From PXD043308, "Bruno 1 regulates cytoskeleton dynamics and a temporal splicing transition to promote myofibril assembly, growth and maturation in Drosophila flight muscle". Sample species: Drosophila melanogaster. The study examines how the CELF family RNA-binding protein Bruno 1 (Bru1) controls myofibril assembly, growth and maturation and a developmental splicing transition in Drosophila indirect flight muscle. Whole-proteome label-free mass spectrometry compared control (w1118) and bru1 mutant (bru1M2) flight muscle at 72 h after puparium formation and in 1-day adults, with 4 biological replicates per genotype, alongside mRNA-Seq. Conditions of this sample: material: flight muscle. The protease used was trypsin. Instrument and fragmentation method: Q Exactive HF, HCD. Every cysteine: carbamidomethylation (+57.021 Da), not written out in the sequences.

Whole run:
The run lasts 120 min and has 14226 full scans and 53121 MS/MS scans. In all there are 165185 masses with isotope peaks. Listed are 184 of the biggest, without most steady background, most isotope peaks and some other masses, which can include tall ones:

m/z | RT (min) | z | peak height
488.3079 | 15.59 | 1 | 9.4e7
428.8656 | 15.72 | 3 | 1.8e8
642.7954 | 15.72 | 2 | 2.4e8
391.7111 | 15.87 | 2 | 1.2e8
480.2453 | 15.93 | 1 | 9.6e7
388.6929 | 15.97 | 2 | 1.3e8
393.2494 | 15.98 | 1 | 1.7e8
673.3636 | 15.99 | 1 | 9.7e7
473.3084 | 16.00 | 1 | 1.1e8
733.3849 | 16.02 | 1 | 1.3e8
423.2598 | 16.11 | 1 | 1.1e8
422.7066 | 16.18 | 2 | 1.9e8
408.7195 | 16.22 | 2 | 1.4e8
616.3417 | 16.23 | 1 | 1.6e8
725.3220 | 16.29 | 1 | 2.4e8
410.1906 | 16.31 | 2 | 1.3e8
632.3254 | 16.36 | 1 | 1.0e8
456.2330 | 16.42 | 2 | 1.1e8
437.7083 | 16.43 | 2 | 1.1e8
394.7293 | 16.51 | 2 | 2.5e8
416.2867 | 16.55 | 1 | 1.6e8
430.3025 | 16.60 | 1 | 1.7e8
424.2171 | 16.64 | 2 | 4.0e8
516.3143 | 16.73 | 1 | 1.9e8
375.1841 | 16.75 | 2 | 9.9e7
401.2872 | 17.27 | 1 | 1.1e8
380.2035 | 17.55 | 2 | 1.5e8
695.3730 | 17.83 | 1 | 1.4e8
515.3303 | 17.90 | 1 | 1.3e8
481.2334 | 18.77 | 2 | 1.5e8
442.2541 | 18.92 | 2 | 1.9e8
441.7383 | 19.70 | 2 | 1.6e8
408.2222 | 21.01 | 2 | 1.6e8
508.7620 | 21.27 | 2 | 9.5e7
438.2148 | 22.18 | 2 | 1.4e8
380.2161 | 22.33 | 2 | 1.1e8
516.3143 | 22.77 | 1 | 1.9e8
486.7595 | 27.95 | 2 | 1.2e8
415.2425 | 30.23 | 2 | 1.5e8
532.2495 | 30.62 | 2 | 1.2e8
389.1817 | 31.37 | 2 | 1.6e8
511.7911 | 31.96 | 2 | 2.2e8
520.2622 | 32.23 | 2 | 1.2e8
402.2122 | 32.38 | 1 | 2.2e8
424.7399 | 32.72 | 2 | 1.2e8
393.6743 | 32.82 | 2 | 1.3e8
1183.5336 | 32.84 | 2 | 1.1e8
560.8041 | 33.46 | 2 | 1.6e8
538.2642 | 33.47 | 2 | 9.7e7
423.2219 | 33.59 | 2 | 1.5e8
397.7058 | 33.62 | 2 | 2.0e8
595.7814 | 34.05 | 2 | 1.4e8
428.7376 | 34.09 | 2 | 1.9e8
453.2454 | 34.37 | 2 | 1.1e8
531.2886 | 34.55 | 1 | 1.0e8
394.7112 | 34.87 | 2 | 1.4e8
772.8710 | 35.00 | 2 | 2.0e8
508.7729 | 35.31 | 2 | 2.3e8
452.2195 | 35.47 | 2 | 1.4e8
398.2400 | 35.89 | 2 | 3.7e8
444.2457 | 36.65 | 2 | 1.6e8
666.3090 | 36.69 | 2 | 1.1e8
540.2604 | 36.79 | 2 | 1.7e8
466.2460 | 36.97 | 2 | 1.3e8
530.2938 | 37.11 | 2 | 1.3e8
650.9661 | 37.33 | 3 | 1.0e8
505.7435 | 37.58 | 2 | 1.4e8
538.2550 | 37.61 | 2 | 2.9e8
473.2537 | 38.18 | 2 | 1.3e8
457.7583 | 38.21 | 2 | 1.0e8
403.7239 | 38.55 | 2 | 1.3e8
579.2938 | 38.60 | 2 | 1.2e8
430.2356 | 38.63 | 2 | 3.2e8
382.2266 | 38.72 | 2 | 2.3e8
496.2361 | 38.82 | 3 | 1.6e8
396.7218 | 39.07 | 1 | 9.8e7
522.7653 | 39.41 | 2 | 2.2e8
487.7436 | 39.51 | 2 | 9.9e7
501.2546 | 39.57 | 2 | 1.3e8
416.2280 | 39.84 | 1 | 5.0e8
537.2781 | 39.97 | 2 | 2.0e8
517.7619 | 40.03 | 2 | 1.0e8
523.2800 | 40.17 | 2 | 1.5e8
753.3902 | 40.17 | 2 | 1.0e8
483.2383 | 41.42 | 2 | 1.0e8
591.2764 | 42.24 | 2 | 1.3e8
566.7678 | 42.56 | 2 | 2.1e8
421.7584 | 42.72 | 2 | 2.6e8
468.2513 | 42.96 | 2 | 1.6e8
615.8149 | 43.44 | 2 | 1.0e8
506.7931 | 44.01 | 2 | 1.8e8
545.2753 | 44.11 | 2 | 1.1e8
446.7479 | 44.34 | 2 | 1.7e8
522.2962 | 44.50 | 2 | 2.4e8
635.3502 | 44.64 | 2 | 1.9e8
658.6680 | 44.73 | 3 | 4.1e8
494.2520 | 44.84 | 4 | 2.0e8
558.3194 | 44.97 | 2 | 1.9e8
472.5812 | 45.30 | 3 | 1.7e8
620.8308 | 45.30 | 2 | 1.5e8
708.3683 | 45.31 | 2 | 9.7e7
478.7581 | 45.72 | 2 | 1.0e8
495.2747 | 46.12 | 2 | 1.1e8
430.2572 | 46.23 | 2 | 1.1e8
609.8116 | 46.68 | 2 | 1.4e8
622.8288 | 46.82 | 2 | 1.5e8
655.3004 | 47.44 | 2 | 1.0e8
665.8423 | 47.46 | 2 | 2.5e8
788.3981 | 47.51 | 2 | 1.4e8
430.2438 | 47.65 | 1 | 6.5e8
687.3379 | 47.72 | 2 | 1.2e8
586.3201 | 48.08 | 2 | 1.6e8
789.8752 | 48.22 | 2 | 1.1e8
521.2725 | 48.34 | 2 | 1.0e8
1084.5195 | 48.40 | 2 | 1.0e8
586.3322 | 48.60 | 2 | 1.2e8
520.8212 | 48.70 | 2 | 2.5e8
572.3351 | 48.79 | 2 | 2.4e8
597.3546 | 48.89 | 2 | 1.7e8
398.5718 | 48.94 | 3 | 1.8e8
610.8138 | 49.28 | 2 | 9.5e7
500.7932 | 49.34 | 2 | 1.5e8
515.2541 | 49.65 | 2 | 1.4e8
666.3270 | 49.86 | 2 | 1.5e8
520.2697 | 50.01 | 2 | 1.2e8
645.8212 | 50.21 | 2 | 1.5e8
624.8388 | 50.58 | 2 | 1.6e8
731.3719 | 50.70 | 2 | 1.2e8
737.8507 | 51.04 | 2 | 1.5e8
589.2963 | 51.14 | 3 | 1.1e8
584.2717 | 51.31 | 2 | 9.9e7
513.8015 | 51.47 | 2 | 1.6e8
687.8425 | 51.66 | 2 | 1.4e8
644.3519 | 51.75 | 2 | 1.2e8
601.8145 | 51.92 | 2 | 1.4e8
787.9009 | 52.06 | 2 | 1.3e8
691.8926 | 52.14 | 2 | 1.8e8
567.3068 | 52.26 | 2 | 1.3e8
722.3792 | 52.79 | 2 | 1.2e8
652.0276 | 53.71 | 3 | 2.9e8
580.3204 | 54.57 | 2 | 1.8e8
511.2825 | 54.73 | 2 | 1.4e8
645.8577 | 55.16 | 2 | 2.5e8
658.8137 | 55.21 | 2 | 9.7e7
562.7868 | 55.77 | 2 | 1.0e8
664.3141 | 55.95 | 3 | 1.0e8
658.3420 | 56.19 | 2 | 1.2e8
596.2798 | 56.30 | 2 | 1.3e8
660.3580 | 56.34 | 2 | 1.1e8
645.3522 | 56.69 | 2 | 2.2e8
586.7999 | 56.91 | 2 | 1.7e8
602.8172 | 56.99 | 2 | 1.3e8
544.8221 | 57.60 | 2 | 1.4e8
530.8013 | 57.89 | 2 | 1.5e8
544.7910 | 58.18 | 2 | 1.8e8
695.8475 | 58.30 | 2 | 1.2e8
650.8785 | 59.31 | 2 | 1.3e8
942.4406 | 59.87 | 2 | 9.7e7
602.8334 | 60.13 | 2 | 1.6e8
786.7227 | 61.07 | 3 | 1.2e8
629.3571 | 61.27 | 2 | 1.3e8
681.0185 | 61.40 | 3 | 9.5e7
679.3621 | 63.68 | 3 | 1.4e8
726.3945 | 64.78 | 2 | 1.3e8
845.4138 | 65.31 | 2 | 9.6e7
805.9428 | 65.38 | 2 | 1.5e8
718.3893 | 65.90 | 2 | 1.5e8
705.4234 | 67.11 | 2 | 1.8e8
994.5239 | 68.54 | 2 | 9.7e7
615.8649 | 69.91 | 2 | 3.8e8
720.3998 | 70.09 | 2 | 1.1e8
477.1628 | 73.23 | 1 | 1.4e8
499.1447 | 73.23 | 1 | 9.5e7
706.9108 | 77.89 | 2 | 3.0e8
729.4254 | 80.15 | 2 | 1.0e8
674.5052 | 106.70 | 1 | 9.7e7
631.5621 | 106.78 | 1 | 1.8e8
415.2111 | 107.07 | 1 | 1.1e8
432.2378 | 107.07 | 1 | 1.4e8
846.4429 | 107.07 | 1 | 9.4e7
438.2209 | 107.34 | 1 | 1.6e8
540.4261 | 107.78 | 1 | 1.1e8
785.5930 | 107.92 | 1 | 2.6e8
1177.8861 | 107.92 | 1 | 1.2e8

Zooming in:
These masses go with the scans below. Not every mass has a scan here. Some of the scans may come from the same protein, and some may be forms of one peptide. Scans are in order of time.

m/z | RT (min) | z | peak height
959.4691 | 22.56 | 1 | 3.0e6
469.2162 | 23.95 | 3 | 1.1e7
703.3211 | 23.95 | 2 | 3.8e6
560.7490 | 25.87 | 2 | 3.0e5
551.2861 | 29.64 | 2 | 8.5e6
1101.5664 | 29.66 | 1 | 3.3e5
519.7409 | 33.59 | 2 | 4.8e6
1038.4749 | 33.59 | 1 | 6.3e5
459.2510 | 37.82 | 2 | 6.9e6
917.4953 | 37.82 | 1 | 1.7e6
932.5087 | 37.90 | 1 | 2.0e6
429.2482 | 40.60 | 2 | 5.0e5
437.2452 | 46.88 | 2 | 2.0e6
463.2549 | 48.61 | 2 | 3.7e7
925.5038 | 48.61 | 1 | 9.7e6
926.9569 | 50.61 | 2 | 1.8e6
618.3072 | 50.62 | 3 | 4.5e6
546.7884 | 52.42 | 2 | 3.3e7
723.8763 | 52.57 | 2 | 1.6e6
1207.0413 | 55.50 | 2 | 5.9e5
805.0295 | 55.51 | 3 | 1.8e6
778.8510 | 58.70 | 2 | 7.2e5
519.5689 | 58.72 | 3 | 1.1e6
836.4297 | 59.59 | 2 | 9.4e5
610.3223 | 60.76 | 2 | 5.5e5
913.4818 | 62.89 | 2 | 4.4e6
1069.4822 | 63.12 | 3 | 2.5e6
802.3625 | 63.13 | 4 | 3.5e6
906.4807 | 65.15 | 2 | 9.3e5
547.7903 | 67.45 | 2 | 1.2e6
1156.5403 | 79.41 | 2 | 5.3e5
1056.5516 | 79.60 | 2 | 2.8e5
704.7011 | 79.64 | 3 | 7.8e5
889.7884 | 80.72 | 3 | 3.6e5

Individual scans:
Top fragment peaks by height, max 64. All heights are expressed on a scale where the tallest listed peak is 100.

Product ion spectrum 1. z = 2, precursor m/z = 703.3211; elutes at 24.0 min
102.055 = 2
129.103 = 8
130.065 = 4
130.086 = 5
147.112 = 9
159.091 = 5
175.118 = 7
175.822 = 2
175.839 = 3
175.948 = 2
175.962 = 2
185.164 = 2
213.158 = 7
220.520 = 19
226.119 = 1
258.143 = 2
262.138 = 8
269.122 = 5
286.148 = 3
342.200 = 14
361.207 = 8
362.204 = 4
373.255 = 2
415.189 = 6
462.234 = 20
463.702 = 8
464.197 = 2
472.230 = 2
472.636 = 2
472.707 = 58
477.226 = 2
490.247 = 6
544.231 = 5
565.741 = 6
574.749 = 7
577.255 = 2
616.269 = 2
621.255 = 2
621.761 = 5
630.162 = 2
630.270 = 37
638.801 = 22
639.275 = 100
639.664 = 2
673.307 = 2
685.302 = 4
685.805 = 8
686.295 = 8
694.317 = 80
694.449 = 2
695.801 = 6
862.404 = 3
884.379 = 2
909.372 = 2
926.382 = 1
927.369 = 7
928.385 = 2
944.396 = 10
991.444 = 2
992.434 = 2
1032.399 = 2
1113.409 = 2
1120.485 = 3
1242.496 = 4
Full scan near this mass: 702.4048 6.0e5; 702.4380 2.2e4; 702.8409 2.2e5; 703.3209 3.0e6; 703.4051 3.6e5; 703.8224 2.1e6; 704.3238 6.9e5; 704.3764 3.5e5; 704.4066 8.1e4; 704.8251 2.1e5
Candidate: EREEREDWEK [99%]
From: Cytochrome b-c1 complex subunit 7 (UQCR-14, Q9VXI6)
Fragment annotation:
a1 102.06
y1-H2O 129.10
y1-NH3 130.09
y1 147.11
immonium W 159.09
y2-H2O 258.14
b2-NH3 269.12
b2 286.15
b3 415.19
y3 462.23
b7-H2O²⁺ 463.70
b7-NH3²⁺ 464.20
b7²⁺ 472.71
b4 544.23
b8²⁺ 565.74
y4 577.26
b9-H2O²⁺ 621.26
b9-NH3²⁺ 621.76
b9²⁺ 630.27
y9²⁺ 638.80
p-H2O²⁺ 694.32
y6 862.40
b7-H2O 926.38
b7-NH3 927.37
b7 944.40
y7 991.44
y8 1120.49
b9-NH3 1242.50

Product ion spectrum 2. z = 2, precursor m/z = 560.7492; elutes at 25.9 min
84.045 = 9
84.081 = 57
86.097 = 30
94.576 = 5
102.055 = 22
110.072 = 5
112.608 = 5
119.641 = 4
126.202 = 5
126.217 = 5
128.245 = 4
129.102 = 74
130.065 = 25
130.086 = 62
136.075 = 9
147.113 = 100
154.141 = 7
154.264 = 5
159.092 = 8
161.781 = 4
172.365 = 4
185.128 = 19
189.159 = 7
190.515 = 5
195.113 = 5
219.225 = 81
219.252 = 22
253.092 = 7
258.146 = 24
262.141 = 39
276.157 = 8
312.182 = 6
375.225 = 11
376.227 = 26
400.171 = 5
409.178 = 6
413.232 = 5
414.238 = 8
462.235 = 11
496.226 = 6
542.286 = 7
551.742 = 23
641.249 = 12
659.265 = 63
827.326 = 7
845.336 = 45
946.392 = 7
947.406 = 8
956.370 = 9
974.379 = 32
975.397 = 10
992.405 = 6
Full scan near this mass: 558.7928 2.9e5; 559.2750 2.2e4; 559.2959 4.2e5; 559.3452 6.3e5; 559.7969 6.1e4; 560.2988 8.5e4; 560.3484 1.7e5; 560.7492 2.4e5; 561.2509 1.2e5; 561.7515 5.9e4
Against scan 1, the neutral mass is about 285.14 Da lighter. Shared peaks include scan 1's y1 and y3. Shifted by that mass, divided by the ion's charge: that scan's b7 to 659.27 (b5 here), y9²⁺ to 496.23 (y7²⁺ here).
Candidate: EEREDWEK [70%]; else none of these [30%]
From: Cytochrome b-c1 complex subunit 7 (UQCR-14, Q9VXI6), if the peptide is right
Fragment annotation:
immonium E-H2O 84.05
immonium K-NH3 84.08
a1 102.06
y1-H2O 129.10
y1-NH3 130.09
y1 147.11
immonium W 159.09
y2-H2O 258.15
y2 276.16
y3 462.24
y7²⁺ 496.23
p-H2O²⁺ 551.74
b5-H2O 641.25
b5 659.27
b6-H2O 827.33
b6 845.34
a7 946.39
b7-H2O 956.37
b7 974.38

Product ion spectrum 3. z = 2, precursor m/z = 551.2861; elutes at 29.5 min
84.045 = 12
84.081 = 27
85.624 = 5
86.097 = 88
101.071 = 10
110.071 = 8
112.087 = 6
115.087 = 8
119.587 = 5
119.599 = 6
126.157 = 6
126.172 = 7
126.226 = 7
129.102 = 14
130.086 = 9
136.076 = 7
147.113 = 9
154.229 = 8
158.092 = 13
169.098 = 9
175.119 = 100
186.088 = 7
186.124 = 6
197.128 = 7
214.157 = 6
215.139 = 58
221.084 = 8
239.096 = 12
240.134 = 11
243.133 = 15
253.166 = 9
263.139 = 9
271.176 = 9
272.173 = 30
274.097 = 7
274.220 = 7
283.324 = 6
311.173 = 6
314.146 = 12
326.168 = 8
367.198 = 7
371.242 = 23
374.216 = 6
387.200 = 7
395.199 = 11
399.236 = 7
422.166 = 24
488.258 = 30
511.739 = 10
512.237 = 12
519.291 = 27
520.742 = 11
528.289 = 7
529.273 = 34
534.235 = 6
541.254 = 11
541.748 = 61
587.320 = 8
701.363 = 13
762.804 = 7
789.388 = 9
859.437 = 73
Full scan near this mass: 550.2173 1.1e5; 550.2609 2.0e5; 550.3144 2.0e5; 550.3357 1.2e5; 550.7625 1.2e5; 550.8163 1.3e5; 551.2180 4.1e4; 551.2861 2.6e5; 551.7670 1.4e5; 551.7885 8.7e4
Candidate: LEGTNVNQAR [99%]
From: Succinate--CoA ligase [GDP-forming] subunit beta, mitochondrial (ScsbetaG, Q9V470)
Fragment annotation:
immonium E-H2O 84.05
immonium L/I 86.10
immonium Q 101.07
immonium R-NH3 112.09
y1-NH3 158.09
y1 175.12
a2 215.14
b2 243.13
NQA internal 314.15
y3 374.22
y4 488.26
y5 587.32
y6 701.36
y8 859.44

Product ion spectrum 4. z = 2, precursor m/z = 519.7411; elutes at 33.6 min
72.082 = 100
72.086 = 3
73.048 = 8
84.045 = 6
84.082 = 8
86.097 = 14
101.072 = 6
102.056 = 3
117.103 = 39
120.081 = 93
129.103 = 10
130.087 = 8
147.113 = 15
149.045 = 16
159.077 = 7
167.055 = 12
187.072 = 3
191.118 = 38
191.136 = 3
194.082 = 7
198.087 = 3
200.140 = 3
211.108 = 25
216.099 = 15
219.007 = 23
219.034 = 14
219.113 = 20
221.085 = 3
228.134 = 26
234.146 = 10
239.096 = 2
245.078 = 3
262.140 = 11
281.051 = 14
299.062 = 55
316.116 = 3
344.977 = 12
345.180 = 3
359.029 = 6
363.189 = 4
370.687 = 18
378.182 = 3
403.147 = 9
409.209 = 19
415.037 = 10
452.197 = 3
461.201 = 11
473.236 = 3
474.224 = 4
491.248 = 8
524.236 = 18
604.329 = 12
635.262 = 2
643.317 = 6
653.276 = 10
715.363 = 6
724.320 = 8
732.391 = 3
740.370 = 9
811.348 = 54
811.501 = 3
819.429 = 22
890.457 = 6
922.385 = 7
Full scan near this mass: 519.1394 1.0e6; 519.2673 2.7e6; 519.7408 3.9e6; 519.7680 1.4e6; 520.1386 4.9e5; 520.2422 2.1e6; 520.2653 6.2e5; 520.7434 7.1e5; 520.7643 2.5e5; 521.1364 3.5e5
Candidate: VQSAEDFDK [99%]
From: GEO01508p1 (Dmel\CG8993, Q9W022)
Fragment annotation:
immonium V 72.08
immonium E-H2O 84.05
immonium K-NH3 84.08
immonium Q 101.07
immonium E 102.06
immonium F 120.08
y1-H2O 129.10
y1-NH3 130.09
y1 147.11
SA internal 159.08
QS-H2O internal 198.09
a2 200.14
b2-NH3 211.11
QS internal 216.10
b2 228.13
ED internal 245.08
y2 262.14
AED internal 316.12
SAED internal 403.15
y3 409.21
y8-H2O²⁺ 461.20
y4 524.24
y5 653.28
y6 724.32
y7 811.35
y8-NH3 922.39

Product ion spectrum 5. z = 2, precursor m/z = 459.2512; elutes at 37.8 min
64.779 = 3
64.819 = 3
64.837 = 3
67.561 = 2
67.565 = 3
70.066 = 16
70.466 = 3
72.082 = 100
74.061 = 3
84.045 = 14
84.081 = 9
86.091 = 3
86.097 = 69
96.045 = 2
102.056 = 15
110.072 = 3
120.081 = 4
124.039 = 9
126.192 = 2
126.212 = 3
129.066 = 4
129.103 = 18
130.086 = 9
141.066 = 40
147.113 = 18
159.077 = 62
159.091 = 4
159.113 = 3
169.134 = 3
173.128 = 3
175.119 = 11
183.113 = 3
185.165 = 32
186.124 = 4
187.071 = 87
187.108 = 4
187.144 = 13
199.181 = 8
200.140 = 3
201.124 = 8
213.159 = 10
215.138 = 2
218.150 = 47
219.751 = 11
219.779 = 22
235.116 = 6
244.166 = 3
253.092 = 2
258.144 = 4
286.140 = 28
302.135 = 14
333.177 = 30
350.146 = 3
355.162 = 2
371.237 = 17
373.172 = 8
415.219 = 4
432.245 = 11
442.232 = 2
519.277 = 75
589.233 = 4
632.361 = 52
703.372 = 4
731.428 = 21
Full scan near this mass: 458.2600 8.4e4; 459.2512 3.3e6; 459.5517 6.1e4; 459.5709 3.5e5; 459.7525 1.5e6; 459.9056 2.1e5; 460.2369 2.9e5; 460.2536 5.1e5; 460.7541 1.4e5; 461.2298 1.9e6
Candidate: GEVISVDAK [99%]
From: Succinate--CoA ligase [GDP-forming] subunit beta, mitochondrial (ScsbetaG, Q9V470)
Fragment annotation:
immonium V 72.08
immonium E-H2O 84.05
immonium K-NH3 84.08
immonium L/I 86.10
immonium E 102.06
y1-H2O 129.10
y1-NH3 130.09
y1 147.11
a2 159.08
SV-CO internal 159.11
VI-CO internal 185.17
b2 187.07
SV internal 187.11
y2-H2O 200.14
y2-NH3 201.12
VI internal 213.16
y2 218.15
a3 258.14
b3 286.14
SVD internal 302.14
y3 333.18
SVDA internal 373.17
y4-NH3 415.22
y4 432.25
y5 519.28
y6 632.36
y7 731.43

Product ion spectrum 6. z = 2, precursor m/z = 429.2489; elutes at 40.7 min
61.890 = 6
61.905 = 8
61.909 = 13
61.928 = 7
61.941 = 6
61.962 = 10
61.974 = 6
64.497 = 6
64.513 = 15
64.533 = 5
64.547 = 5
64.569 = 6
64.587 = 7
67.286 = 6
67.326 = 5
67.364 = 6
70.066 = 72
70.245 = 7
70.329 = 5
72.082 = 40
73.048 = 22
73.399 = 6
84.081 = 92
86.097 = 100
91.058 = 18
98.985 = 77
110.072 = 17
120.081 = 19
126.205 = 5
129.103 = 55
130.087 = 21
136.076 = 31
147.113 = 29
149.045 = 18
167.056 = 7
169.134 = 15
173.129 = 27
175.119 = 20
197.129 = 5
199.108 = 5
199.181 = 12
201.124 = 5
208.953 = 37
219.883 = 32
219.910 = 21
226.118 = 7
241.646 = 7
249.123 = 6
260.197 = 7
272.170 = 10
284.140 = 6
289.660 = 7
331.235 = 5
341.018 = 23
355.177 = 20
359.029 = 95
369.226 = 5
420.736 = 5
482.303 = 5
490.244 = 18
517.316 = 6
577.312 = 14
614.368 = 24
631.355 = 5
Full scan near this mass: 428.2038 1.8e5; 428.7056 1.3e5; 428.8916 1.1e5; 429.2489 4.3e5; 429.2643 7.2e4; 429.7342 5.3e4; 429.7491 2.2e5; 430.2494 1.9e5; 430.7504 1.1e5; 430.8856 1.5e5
Candidate: KDPWALK [99%]
From: carboxylesterase (alpha-Est2, Q961N0)
Fragment annotation:
immonium P 70.07
immonium K-NH3 84.08
immonium L/I 86.10
y1-H2O 129.10
y1-NH3 130.09
y1 147.11
b2-H2O 226.12
y2 260.20
y3 331.24
PWA internal 355.18
p-NH3²⁺ 420.74
y4 517.32
y5 614.37

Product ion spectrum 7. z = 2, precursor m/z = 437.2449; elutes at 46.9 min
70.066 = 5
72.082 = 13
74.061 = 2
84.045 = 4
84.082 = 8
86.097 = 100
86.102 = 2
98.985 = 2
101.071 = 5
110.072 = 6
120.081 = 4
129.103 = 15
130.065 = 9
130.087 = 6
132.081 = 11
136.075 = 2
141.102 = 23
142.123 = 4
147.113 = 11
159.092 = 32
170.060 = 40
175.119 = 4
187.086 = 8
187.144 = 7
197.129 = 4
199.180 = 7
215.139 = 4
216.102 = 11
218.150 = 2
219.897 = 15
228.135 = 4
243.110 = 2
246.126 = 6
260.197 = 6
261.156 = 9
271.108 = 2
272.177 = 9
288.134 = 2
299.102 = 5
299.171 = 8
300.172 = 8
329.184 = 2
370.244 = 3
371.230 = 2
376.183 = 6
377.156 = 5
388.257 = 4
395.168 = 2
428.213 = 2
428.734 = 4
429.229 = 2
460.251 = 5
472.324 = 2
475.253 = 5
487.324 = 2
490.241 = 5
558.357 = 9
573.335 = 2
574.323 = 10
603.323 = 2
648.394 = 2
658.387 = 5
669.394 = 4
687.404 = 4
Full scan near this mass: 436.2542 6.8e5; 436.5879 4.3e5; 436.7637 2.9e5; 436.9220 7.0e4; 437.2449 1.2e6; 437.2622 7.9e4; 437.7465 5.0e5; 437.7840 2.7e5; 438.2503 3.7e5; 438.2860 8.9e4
Candidate: WEAVQLK [99%]
From: carboxylesterase (alpha-Est2, Q961N0)
Fragment annotation:
immonium V 72.08
immonium E-H2O 84.05
immonium K-NH3 84.08
immonium L/I 86.10
immonium Q 101.07
y1-H2O 129.10
y1-NH3 130.09
y1 147.11
immonium W 159.09
y2 260.20
a2 288.13
AVQ internal 299.17
y3-H2O 370.24
y3-NH3 371.23
y3 388.26
EAVQ internal 428.21
p-NH3²⁺ 428.73
y4 487.32
y5 558.36
y6-H2O 669.39
y6 687.40

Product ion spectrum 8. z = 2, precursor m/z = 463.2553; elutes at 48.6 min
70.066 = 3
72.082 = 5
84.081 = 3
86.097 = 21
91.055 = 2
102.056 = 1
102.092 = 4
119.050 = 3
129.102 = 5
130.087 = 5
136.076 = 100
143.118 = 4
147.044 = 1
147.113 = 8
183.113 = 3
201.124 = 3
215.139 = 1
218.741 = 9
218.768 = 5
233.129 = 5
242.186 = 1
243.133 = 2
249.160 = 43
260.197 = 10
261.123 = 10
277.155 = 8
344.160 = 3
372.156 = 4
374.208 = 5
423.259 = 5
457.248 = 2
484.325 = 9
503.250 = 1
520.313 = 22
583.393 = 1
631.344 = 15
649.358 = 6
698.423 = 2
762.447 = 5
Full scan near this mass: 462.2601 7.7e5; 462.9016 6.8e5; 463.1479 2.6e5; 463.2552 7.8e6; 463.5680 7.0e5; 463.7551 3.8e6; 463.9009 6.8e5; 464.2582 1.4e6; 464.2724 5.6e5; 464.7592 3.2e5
Candidate: YLEPYLK [99%]
From: Cytochrome b-c1 complex subunit 7 (UQCR-14, Q9VXI6)
Fragment annotation:
immonium P 70.07
immonium K-NH3 84.08
immonium L/I 86.10
immonium E 102.06
y1-H2O 129.10
y1-NH3 130.09
immonium Y 136.08
y1 147.11
LE-CO internal 215.14
PY-CO internal 233.13
y2-H2O 242.19
LE internal 243.13
a2 249.16
y2 260.20
PY internal 261.12
b2 277.16
PYL internal 374.21
y3 423.26
b4 503.25
y4 520.31
y5-H2O 631.34
y5 649.36
y6 762.45

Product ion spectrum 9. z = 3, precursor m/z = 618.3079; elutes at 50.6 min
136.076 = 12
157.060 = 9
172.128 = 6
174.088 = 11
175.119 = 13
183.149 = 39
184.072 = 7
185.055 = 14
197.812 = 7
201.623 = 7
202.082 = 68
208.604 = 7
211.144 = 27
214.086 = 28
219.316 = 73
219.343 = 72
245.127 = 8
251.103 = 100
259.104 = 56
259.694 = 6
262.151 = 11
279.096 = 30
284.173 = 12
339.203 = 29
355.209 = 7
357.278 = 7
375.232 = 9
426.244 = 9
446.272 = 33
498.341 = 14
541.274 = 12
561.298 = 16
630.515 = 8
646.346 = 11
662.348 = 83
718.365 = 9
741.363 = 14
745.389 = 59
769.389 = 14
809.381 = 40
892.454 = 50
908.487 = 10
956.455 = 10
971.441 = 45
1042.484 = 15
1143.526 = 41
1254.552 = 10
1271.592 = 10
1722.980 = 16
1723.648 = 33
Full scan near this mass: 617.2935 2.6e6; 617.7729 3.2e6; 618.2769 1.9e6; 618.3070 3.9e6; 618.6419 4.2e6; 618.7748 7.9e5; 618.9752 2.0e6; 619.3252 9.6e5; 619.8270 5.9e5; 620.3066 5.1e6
Candidate: NSGLPIQTASDLDDAAHK [99%]
From: Succinate--CoA ligase [GDP-forming] subunit beta, mitochondrial (ScsbetaG, Q9V470)
Fragment annotation:
a2 174.09
b2-H2O 184.07
b2-NH3 185.06
b2 202.08
b3 259.10
y2 284.17
PIQ internal 339.20
y3 355.21
y4 426.24
y5 541.27
y14²⁺ 741.36
y7 769.39
y9 971.44
y10 1042.48
y11 1143.53
y12-NH3 1254.55
y12 1271.59

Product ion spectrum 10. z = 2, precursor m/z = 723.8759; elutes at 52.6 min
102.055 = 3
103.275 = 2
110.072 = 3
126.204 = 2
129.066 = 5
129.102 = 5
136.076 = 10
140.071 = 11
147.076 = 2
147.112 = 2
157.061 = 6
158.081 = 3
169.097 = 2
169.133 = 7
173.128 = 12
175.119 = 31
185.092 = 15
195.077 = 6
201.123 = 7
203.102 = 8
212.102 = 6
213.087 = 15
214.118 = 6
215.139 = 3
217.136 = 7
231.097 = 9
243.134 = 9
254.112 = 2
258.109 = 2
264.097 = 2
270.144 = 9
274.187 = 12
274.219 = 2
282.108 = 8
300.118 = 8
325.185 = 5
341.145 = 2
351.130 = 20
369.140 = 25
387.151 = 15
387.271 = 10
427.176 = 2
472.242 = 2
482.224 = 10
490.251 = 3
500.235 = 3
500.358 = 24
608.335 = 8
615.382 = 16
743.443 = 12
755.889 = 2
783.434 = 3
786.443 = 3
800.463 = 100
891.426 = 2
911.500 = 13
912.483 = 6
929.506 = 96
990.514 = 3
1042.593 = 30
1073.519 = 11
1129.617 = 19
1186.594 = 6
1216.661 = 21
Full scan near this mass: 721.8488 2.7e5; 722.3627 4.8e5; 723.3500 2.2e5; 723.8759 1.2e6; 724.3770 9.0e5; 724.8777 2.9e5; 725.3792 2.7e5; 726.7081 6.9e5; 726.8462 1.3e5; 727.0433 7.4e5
Candidate: ETSSLEGQDLLVR [99%]
From: carboxylesterase (alpha-Est2, Q961N0)
Fragment annotation:
a1 102.06
SL-CO internal 173.13
y1 175.12
SL internal 201.12
a2 203.10
b2-H2O 213.09
LE-CO internal 215.14
b2 231.10
LE internal 243.13
y2 274.19
b3-H2O 300.12
b4-H2O 387.15
y3 387.27
b5-H2O 500.24
y4 500.36
y5 615.38
y6 743.44
y7-NH3 783.43
y7 800.46
y8-H2O 911.50
y8-NH3 912.48
y8 929.51
y9 1042.59
y10 1129.62
y11 1216.66

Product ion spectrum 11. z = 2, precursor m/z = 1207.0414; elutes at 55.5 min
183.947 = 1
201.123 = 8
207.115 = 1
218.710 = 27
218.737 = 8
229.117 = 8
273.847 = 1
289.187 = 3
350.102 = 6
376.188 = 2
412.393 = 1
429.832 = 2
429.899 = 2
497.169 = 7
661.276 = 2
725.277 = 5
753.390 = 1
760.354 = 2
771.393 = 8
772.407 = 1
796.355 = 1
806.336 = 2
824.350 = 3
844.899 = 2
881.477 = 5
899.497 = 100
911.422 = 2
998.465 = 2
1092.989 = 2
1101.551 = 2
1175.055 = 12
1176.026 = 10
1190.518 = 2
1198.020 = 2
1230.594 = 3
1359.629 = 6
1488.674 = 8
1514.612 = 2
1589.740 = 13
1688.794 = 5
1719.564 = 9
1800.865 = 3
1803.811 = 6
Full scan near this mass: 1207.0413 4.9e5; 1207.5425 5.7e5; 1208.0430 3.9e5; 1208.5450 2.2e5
Candidate: DIFSM[Oxidation]DVTEEESDPREVEAAK [99%]
From: Succinate--CoA ligase [GDP-forming] subunit beta, mitochondrial (ScsbetaG, Q9V470)
Fragment annotation:
a2 201.12
b2 229.12
y3 289.19
SM[Oxidation]D internal 350.10
b3 376.19
FSM[Oxidation]D internal 497.17
b6 725.28
b7-CH4SO 760.35
a7 796.36
b7-H2O 806.34
b7 824.35
y15²⁺ 844.90
y8-H2O 881.48
y8 899.50
y19²⁺ 1092.99
y10 1101.55
p-H2O²⁺ 1198.02
y11 1230.59
y12 1359.63
y13 1488.67
y14 1589.74
y15 1688.79
y16 1803.81

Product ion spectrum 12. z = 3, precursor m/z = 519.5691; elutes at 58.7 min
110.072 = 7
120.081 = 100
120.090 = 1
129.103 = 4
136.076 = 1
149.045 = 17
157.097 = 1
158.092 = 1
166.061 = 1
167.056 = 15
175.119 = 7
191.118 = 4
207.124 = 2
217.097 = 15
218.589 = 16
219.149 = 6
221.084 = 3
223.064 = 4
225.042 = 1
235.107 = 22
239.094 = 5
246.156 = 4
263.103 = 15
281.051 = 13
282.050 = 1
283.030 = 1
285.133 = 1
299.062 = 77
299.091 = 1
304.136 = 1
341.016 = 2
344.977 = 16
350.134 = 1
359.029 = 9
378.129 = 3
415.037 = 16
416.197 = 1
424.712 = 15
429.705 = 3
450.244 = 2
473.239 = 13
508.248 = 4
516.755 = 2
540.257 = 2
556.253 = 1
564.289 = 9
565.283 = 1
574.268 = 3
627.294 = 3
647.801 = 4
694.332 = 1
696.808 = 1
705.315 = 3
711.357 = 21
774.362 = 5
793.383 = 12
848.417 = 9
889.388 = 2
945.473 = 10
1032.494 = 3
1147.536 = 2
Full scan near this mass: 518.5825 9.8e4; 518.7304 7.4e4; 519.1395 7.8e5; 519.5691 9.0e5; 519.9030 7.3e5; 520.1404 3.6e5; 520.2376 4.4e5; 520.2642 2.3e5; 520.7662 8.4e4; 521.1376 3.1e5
Candidate: FDFDSPHFNQFR [99%]
From: carboxylesterase (alpha-Est2, Q961N0)
Fragment annotation:
immonium H 110.07
immonium F 120.08
y1-NH3 158.09
y1 175.12
a2 235.11
b2 263.10
HF internal 285.13
FDS internal 350.13
DFD internal 378.13
y6-NH3²⁺ 416.20
y6²⁺ 424.71
y3 450.24
y7²⁺ 473.24
y8²⁺ 516.76
y4 564.29
y9²⁺ 574.27
y10²⁺ 647.80
y5-NH3 694.33
y11-NH3²⁺ 696.81
y11²⁺ 705.32
y5 711.36
y6 848.42
y7 945.47
y8 1032.49
y9 1147.54

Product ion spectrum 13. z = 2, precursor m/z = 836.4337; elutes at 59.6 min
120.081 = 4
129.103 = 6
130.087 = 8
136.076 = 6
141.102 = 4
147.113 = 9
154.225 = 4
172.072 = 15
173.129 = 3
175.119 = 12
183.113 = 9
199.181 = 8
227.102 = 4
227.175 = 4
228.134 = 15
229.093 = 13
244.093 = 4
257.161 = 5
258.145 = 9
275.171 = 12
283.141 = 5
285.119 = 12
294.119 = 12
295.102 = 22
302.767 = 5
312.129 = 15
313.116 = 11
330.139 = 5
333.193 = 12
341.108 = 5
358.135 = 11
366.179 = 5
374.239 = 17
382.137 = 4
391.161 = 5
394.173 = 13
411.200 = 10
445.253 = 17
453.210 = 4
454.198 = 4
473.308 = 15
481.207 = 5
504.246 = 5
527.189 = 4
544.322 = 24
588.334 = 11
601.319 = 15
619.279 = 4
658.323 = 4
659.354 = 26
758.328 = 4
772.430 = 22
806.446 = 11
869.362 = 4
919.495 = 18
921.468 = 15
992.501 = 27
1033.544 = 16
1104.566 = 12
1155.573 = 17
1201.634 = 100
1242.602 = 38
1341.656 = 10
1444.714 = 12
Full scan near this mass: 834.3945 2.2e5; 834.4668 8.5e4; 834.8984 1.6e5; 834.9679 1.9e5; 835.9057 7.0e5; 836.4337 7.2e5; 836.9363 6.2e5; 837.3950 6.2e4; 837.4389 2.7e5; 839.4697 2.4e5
Candidate: LNGGEPANFLDVGGGVR [90%]
From: Succinate--CoA ligase [GDP-forming] subunit beta, mitochondrial (ScsbetaG, Q9V470)
Fragment annotation:
immonium F 120.08
NG internal 172.07
y1 175.12
EP internal 227.10
b2 228.13
NGG internal 229.09
GGE internal 244.09
a3 257.16
PAN internal 283.14
NGGE internal 358.14
y5 445.25
b5-H2O 453.21
b5-NH3 454.20
y6 544.32
y12²⁺ 601.32
PANFLD internal 658.32
y7 659.35
y8 772.43
y9 919.50
y10 1033.54
y11 1104.57
y12 1201.63
b14 1341.66
y15 1444.71

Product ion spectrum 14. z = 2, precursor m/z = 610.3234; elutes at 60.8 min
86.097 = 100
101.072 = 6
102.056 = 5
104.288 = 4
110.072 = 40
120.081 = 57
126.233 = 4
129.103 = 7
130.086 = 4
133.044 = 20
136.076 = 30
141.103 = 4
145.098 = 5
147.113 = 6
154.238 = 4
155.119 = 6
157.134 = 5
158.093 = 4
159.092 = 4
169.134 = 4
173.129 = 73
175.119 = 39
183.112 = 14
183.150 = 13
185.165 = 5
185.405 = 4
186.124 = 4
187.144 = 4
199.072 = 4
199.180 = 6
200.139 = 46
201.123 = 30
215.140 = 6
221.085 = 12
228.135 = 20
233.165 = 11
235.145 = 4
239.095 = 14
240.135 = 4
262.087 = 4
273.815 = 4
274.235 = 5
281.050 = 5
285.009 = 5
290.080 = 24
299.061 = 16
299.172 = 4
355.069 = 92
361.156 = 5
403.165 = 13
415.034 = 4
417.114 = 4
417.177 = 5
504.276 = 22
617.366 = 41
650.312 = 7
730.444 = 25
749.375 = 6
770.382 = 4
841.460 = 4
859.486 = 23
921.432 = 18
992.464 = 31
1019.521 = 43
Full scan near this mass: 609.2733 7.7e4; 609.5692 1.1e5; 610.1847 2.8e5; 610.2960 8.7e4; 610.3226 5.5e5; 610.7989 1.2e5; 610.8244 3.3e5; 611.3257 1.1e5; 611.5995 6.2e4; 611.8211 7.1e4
Candidate: SICEILTLDR [99%]
From: Protein DEK (Dek, Q8T0D3)
Fragment annotation:
immonium L/I 86.10
immonium E 102.06
immonium C(cam) 133.04
y1-NH3 158.09
a2 173.13
y1 175.12
b2-H2O 183.11
LT-CO internal 187.14
b2 201.12
LT internal 215.14
CE-CO internal 262.09
CE internal 290.08
b3 361.16
ICE internal 403.17
y4 504.28
y5 617.37
y6 730.44
y7 859.49
y8 1019.52

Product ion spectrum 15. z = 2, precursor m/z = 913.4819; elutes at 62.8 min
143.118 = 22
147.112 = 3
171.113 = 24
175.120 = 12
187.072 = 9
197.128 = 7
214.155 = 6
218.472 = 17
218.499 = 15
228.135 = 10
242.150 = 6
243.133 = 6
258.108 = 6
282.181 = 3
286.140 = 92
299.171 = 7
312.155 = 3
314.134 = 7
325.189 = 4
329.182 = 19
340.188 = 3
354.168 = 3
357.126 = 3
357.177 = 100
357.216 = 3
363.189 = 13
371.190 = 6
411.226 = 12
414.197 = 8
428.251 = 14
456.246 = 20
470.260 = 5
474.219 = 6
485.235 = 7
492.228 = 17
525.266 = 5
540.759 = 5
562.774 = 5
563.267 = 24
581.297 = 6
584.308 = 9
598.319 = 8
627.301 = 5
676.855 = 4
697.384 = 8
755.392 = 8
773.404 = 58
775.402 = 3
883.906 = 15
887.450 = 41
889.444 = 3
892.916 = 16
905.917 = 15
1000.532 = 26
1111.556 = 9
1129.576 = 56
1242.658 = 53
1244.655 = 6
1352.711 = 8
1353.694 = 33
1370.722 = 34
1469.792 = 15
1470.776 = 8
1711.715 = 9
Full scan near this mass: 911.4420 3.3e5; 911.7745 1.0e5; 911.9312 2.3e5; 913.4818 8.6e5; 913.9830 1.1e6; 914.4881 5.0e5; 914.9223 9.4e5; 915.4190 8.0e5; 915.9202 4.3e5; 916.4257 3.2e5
Candidate: AVDAVQIEINPLAETDK [99%]
From: Succinate--CoA ligase [GDP-forming] subunit beta, mitochondrial (ScsbetaG, Q9V470)
Fragment annotation:
a2 143.12
y1 147.11
b2 171.11
DA internal 187.07
QI-CO internal 214.16
VQ internal 228.14
QI internal 242.15
IE internal 243.13
PLA internal 282.18
b3 286.14
AVQ internal 299.17
INP internal 325.19
a4 329.18
b4 357.18
y3 363.19
PLAE internal 411.23
DAVQ internal 414.20
a5 428.25
b5 456.25
VQIE internal 470.26
y4-H2O 474.22
y4 492.23
y5 563.27
b6 584.31
PLAETD internal 627.30
y12-H2O²⁺ 676.86
b7 697.38
y7-H2O 755.39
y7 773.40
y8 887.45
y9 1000.53
y10-H2O 1111.56
y10 1129.58
y11 1242.66
y12-H2O 1352.71
y12-NH3 1353.69
y12 1370.72
y13 1469.79

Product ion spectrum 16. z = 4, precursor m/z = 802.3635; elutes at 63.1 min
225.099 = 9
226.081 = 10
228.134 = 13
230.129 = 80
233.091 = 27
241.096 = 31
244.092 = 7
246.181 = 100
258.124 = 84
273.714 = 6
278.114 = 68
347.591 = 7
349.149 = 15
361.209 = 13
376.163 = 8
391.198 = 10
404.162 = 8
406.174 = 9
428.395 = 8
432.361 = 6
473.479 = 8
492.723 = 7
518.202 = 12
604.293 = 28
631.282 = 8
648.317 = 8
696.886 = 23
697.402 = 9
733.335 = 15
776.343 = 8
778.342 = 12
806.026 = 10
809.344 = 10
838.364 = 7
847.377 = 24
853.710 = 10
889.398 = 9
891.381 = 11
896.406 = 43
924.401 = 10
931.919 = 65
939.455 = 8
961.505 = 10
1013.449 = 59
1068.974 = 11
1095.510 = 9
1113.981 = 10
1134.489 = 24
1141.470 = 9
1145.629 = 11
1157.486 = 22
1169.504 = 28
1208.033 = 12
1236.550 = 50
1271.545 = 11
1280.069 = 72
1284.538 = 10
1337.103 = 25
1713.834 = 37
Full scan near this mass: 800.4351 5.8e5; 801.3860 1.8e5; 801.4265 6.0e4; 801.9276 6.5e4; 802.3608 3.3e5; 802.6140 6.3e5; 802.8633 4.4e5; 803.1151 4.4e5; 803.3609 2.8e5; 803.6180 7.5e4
Candidate: WAYNLSGFNQYGLHRDDCLYENEDVK [99%]
From: Cytochrome b-c1 complex subunit 7 (UQCR-14, Q9VXI6)
Fragment annotation:
EN-H2O internal 226.08
NL internal 228.13
a2 230.13
EN internal 244.09
y2 246.18
b2 258.12
YN internal 278.11
AYN internal 349.15
y3 361.21
YNL internal 391.20
NQY internal 406.17
b4-NH3 518.20
y5 604.29
b5-NH3 631.28
b5 648.32
y6 733.34
y12²⁺ 778.34
y13-NH3²⁺ 838.36
y21³⁺ 853.71
y7 896.41
y15²⁺ 931.92
y16²⁺ 1013.45
y17-NH3²⁺ 1068.97
y18²⁺ 1134.49
y9 1169.50
y19²⁺ 1208.03
y20²⁺ 1236.55
y21-NH3²⁺ 1271.55
y21²⁺ 1280.07
y10 1284.54

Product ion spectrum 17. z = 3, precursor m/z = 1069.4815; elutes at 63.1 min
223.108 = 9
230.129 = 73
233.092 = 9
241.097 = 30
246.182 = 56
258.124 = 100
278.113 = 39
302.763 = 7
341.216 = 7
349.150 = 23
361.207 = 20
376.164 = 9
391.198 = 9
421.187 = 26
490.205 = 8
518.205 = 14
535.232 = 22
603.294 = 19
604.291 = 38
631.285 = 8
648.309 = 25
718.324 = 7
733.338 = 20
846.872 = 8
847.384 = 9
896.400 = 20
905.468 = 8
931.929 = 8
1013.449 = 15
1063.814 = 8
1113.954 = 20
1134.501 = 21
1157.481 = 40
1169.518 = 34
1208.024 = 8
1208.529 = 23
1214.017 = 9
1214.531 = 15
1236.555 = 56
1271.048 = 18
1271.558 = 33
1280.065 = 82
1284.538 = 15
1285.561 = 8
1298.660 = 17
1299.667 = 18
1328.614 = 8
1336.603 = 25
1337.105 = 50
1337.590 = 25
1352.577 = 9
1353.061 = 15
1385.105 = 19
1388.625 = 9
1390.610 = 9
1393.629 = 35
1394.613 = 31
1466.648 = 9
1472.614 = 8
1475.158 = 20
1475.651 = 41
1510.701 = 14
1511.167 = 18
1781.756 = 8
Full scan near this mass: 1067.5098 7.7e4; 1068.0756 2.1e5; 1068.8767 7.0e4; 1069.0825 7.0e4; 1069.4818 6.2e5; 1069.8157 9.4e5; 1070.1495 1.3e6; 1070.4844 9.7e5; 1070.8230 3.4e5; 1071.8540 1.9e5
The same neutral mass as scan 16, in a different charge state and at about the same time. The peaks in common include that scan's y9, y10, y15²⁺, y16²⁺, y18²⁺, y19²⁺, y20²⁺ and y21²⁺.
Candidate: WAYNLSGFNQYGLHRDDCLYENEDVK [99%]
From: Cytochrome b-c1 complex subunit 7 (UQCR-14, Q9VXI6)
Fragment annotation:
a2 230.13
y2 246.18
b2 258.12
YN internal 278.11
AYN internal 349.15
y3 361.21
YNL internal 391.20
b3 421.19
b4-NH3 518.21
b4 535.23
y5 604.29
b5-NH3 631.29
b5 648.31
b6-NH3 718.32
y6 733.34
y13²⁺ 846.87
y7 896.40
y15²⁺ 931.93
y16²⁺ 1013.45
p-NH3³⁺ 1063.81
y18²⁺ 1134.50
y9 1169.52
y19²⁺ 1208.02
y20²⁺ 1236.56
y21-H2O²⁺ 1271.05
y21-NH3²⁺ 1271.56
y21²⁺ 1280.07
y10 1284.54
y22²⁺ 1336.60
y22²⁺+i 1337.11
y23-NH3²⁺ 1385.11
y23²⁺ 1393.63
y24-NH3²⁺ 1466.65
b24-NH3²⁺ 1472.61
y24²⁺ 1475.16
y24²⁺+i 1475.65
y25²⁺ 1510.70

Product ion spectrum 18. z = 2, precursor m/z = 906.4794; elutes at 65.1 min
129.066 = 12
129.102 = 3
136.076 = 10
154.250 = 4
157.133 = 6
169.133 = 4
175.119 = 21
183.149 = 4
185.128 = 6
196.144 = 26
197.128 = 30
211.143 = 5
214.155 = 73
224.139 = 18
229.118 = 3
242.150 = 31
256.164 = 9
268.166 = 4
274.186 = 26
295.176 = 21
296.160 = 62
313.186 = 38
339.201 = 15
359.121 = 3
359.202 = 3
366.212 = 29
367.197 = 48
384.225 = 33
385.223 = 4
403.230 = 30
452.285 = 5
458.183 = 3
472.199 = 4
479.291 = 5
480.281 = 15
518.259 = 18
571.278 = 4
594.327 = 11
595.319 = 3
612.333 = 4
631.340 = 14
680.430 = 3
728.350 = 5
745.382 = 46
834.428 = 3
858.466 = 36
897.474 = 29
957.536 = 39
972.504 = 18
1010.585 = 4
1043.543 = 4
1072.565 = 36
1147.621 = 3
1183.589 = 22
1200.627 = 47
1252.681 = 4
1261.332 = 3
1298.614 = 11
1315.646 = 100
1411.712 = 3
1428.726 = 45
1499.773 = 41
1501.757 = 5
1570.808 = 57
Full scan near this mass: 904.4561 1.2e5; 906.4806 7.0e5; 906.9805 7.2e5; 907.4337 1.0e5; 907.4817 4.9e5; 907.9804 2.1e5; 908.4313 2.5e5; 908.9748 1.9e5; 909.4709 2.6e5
Candidate: QIAAIDQDVINLDEVR [99%]
From: carboxylesterase (alpha-Est2, Q961N0)
Fragment annotation:
IA-CO internal 157.13
y1 175.12
IA internal 185.13
a2 214.16
b2-H2O 224.14
ID internal 229.12
b2 242.15
IAA internal 256.16
y2 274.19
b3-H2O 295.18
b3-NH3 296.16
b3 313.19
DQD internal 359.12
b4-H2O 366.21
b4-NH3 367.20
b4 384.23
y3-H2O 385.22
y3 403.23
b5-H2O 479.29
b5-NH3 480.28
y4 518.26
b6-H2O 594.33
b6 612.33
y5 631.34
y6-NH3 728.35
y6 745.38
y7 858.47
p-H2O²⁺ 897.47
y8 957.54
y9 1072.57
y10-NH3 1183.59
y10 1200.63
y11-NH3 1298.61
y11 1315.65
y12-NH3 1411.71
y12 1428.73
y13 1499.77
y14 1570.81

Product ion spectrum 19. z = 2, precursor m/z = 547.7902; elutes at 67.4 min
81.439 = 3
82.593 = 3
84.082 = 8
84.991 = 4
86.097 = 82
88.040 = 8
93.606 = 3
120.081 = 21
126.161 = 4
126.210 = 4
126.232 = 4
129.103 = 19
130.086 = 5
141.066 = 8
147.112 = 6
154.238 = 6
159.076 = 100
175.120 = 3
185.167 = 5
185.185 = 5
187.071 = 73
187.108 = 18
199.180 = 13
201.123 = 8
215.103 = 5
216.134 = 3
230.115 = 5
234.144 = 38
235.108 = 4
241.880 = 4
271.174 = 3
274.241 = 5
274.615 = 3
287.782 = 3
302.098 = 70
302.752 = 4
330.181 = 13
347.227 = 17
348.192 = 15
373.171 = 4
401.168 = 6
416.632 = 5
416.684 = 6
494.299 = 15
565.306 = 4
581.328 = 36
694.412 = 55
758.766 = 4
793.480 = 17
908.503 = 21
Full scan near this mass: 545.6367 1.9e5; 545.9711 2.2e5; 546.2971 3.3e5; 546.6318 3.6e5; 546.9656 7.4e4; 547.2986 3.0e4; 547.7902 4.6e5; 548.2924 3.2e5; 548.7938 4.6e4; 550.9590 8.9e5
Candidate: DADVLSFLSK [99%]
From: carboxylesterase (alpha-Est2, Q961N0)
Fragment annotation:
immonium K-NH3 84.08
immonium L/I 86.10
a1 88.04
immonium F 120.08
y1-H2O 129.10
y1-NH3 130.09
y1 147.11
a2 159.08
b2 187.07
DV-CO internal 187.11
LS internal 201.12
DV internal 215.10
y2-H2O 216.13
y2 234.14
SF internal 235.11
b3 302.10
LSF-H2O internal 330.18
y3 347.23
LSF internal 348.19
a4 373.17
b4 401.17
y4 494.30
y5 581.33
y6 694.41
y7 793.48
y8 908.50

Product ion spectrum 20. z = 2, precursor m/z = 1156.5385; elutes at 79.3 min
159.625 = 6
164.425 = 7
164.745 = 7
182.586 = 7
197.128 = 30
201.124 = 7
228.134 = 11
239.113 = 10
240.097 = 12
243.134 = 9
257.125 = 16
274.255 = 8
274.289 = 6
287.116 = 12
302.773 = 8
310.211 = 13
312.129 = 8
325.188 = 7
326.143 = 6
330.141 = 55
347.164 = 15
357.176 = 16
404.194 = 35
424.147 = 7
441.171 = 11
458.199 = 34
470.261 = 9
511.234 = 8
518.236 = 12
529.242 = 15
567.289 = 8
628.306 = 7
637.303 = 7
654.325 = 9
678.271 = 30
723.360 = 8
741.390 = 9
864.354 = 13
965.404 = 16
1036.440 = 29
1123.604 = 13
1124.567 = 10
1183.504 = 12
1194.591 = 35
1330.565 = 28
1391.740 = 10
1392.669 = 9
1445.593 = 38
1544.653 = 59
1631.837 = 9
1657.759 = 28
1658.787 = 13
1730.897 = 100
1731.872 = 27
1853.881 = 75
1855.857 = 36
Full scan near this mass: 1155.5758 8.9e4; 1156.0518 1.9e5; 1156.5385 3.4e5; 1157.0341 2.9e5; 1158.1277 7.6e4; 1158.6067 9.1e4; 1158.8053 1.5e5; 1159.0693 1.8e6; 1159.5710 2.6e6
Candidate: NSQQPVIVDFFATWCNPCK picked at isotope +1 [99%]
From: GEO01508p1 (Dmel\CG8993, Q9W022)
Fragment annotation:
PV internal 197.13
QQ internal 257.13
PVI internal 310.21
b3-H2O 312.13
QPV internal 325.19
b3 330.14
y3 404.19
b4-NH3 441.17
b4 458.20
y4 518.24
b6-NH3 637.30
b6 654.33
y5 678.27
y6 864.35
y7 965.40
y8 1036.44
y9 1183.50
y10 1330.57
y11 1445.59
y12 1544.65
y13 1657.76
y15 1853.88

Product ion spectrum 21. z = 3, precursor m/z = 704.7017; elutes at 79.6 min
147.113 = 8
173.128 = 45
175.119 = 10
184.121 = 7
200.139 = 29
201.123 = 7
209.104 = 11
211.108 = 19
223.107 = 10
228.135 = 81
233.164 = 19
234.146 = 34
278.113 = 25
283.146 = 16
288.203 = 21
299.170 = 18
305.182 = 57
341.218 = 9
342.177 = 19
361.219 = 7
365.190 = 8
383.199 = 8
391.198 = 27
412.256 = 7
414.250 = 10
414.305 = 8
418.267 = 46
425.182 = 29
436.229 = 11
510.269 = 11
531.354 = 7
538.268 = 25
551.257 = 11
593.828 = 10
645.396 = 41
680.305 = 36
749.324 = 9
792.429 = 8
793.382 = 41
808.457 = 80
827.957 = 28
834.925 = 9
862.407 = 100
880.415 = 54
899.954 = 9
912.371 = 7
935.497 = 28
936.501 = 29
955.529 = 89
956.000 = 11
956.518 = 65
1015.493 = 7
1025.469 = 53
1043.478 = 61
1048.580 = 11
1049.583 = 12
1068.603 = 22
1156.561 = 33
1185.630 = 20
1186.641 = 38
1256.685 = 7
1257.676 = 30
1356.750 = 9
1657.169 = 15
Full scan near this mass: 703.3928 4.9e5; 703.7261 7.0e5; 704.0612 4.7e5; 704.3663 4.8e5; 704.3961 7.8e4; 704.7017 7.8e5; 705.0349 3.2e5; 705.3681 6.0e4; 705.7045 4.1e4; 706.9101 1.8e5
Candidate: GVAHADELSYLFYNIIASK picked at isotope +1 [99%]
From: carboxylesterase (alpha-Est2, Q961N0)
Fragment annotation:
y1 147.11
a3 200.14
y4-NH3²⁺ 201.12
AH internal 209.10
b3 228.14
y2 234.15
YN internal 278.11
y3 305.18
NII internal 341.22
b4 365.19
YNI internal 391.20
NIIA internal 412.26
y4 418.27
FYN internal 425.18
b5 436.23
y5 531.35
LFYN internal 538.27
b6 551.26
y6 645.40
b7 680.31
b8 793.38
y7 808.46
b9-H2O 862.41
b9 880.42
y8 955.53
b10-H2O 1025.47
b10 1043.48
y9 1068.60
b11 1156.56

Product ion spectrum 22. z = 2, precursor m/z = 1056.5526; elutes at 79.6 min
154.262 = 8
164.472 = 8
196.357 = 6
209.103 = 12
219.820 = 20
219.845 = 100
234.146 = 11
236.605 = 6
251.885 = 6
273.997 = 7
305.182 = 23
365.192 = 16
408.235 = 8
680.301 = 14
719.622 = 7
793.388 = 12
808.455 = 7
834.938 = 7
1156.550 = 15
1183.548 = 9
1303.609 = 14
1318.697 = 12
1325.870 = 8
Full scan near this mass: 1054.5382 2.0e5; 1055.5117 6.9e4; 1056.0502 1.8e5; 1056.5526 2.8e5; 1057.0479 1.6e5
Candidate: GVAHADELSYLFYNIIASK picked at isotope +1 [90%]
From: carboxylesterase (alpha-Est2, Q961N0)
Fragment annotation:
y2 234.15
y3 305.18
b4 365.19
b7 680.30
b8 793.39
y7 808.46
b11 1156.55
b12 1303.61
y11 1318.70

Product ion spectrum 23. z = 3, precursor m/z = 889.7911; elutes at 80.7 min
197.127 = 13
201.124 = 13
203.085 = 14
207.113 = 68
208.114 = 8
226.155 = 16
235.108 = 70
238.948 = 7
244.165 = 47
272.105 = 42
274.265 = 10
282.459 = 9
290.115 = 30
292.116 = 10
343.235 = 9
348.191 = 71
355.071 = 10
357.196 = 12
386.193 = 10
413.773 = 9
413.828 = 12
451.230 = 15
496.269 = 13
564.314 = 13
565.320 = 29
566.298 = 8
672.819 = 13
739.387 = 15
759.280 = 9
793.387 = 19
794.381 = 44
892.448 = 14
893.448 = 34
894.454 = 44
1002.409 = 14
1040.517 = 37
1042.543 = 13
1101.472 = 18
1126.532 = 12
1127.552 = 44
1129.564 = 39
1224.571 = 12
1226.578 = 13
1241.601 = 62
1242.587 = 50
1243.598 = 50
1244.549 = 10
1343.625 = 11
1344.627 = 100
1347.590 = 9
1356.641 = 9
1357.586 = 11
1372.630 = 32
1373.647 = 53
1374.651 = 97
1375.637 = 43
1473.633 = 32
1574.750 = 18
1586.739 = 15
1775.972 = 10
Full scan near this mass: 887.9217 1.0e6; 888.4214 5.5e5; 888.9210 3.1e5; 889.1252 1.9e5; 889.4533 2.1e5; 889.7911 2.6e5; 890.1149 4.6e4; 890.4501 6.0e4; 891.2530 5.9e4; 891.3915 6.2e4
Candidate: SFLLFAFGPVIEPYETDHCVVPK picked at isotope +2 [90%]
From: carboxylesterase (alpha-Est2, Q961N0)
Fragment annotation:
a2 207.11
y2-H2O 226.16
b2 235.11
y2 244.17
y3 343.24
b3 348.19
y11²⁺ 672.82
y6 739.39
y11 1344.63
y13 1586.74

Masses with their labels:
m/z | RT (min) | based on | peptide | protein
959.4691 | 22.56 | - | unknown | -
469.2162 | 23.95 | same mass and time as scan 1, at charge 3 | EREEREDWEK | UQCR-14
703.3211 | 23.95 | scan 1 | EREEREDWEK | UQCR-14
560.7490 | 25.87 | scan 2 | EEREDWEK (uncertain) | UQCR-14, if the peptide is right
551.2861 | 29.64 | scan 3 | LEGTNVNQAR | ScsbetaG
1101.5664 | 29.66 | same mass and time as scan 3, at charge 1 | LEGTNVNQAR | ScsbetaG
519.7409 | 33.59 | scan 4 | VQSAEDFDK | GEO01508p1 (Q9W022)
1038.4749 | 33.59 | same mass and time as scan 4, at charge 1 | VQSAEDFDK | GEO01508p1 (Q9W022)
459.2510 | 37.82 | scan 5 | GEVISVDAK | ScsbetaG
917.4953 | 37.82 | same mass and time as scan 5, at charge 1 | GEVISVDAK | ScsbetaG
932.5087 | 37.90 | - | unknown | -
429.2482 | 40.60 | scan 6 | KDPWALK | alpha-Est2
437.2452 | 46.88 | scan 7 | WEAVQLK | alpha-Est2
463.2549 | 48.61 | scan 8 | YLEPYLK | UQCR-14
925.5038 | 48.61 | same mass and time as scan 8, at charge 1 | YLEPYLK | UQCR-14
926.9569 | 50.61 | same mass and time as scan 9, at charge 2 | NSGLPIQTASDLDDAAHK | ScsbetaG
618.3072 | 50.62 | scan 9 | NSGLPIQTASDLDDAAHK | ScsbetaG
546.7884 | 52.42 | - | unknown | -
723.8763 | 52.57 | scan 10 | ETSSLEGQDLLVR | alpha-Est2
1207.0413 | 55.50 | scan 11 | DIFSM[Oxidation]DVTEEESDPREVEAAK | ScsbetaG
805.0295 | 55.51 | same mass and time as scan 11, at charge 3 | DIFSM[Oxidation]DVTEEESDPREVEAAK | ScsbetaG
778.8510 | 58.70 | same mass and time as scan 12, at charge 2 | FDFDSPHFNQFR | alpha-Est2
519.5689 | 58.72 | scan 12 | FDFDSPHFNQFR | alpha-Est2
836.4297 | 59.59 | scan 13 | LNGGEPANFLDVGGGVR | ScsbetaG
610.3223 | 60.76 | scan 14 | SICEILTLDR | Dek
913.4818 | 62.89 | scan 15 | AVDAVQIEINPLAETDK | ScsbetaG
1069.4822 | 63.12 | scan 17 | WAYNLSGFNQYGLHRDDCLYENEDVK | UQCR-14
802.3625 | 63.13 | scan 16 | WAYNLSGFNQYGLHRDDCLYENEDVK | UQCR-14
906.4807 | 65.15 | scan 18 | QIAAIDQDVINLDEVR | alpha-Est2
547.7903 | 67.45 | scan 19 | DADVLSFLSK | alpha-Est2
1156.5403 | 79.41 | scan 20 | NSQQPVIVDFFATWCNPCK picked at isotope +1 | GEO01508p1 (Q9W022)
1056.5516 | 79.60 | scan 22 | GVAHADELSYLFYNIIASK picked at isotope +1 | alpha-Est2
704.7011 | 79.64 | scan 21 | GVAHADELSYLFYNIIASK picked at isotope +1 | alpha-Est2
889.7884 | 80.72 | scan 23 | SFLLFAFGPVIEPYETDHCVVPK picked at isotope +2 | alpha-Est2

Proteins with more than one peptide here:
- Scans 1, 8, 16 and 17: 3 peptides of Cytochrome b-c1 complex subunit 7 (UQCR-14, Q9VXI6). These scans cover residues 19-44, 89-95 and 100-109 of its 111 residues. Scan 2 may belong here too.
- Scans 3, 5, 9, 11, 13 and 15: 6 peptides of Succinate--CoA ligase [GDP-forming] subunit beta, mitochondrial (ScsbetaG, Q9V470). These scans cover residues 219-244, 257-277, 308-324, 379-388 and 393-410 of its 416 residues.
- Scans 4 and 20: 2 peptides of GEO01508p1 (Dmel\CG8993, Q9W022). These scans cover residues 37-45 and 49-67 of its 142 residues.
- Scans 6, 7, 10, 12, 18, 19, 21, 22 and 23: 8 peptides of carboxylesterase (alpha-Est2, Q961N0). These scans cover residues 276-285, 290-328, 362-368, 380-392, 446-457, 467-485 and 522-528 of its 566 residues.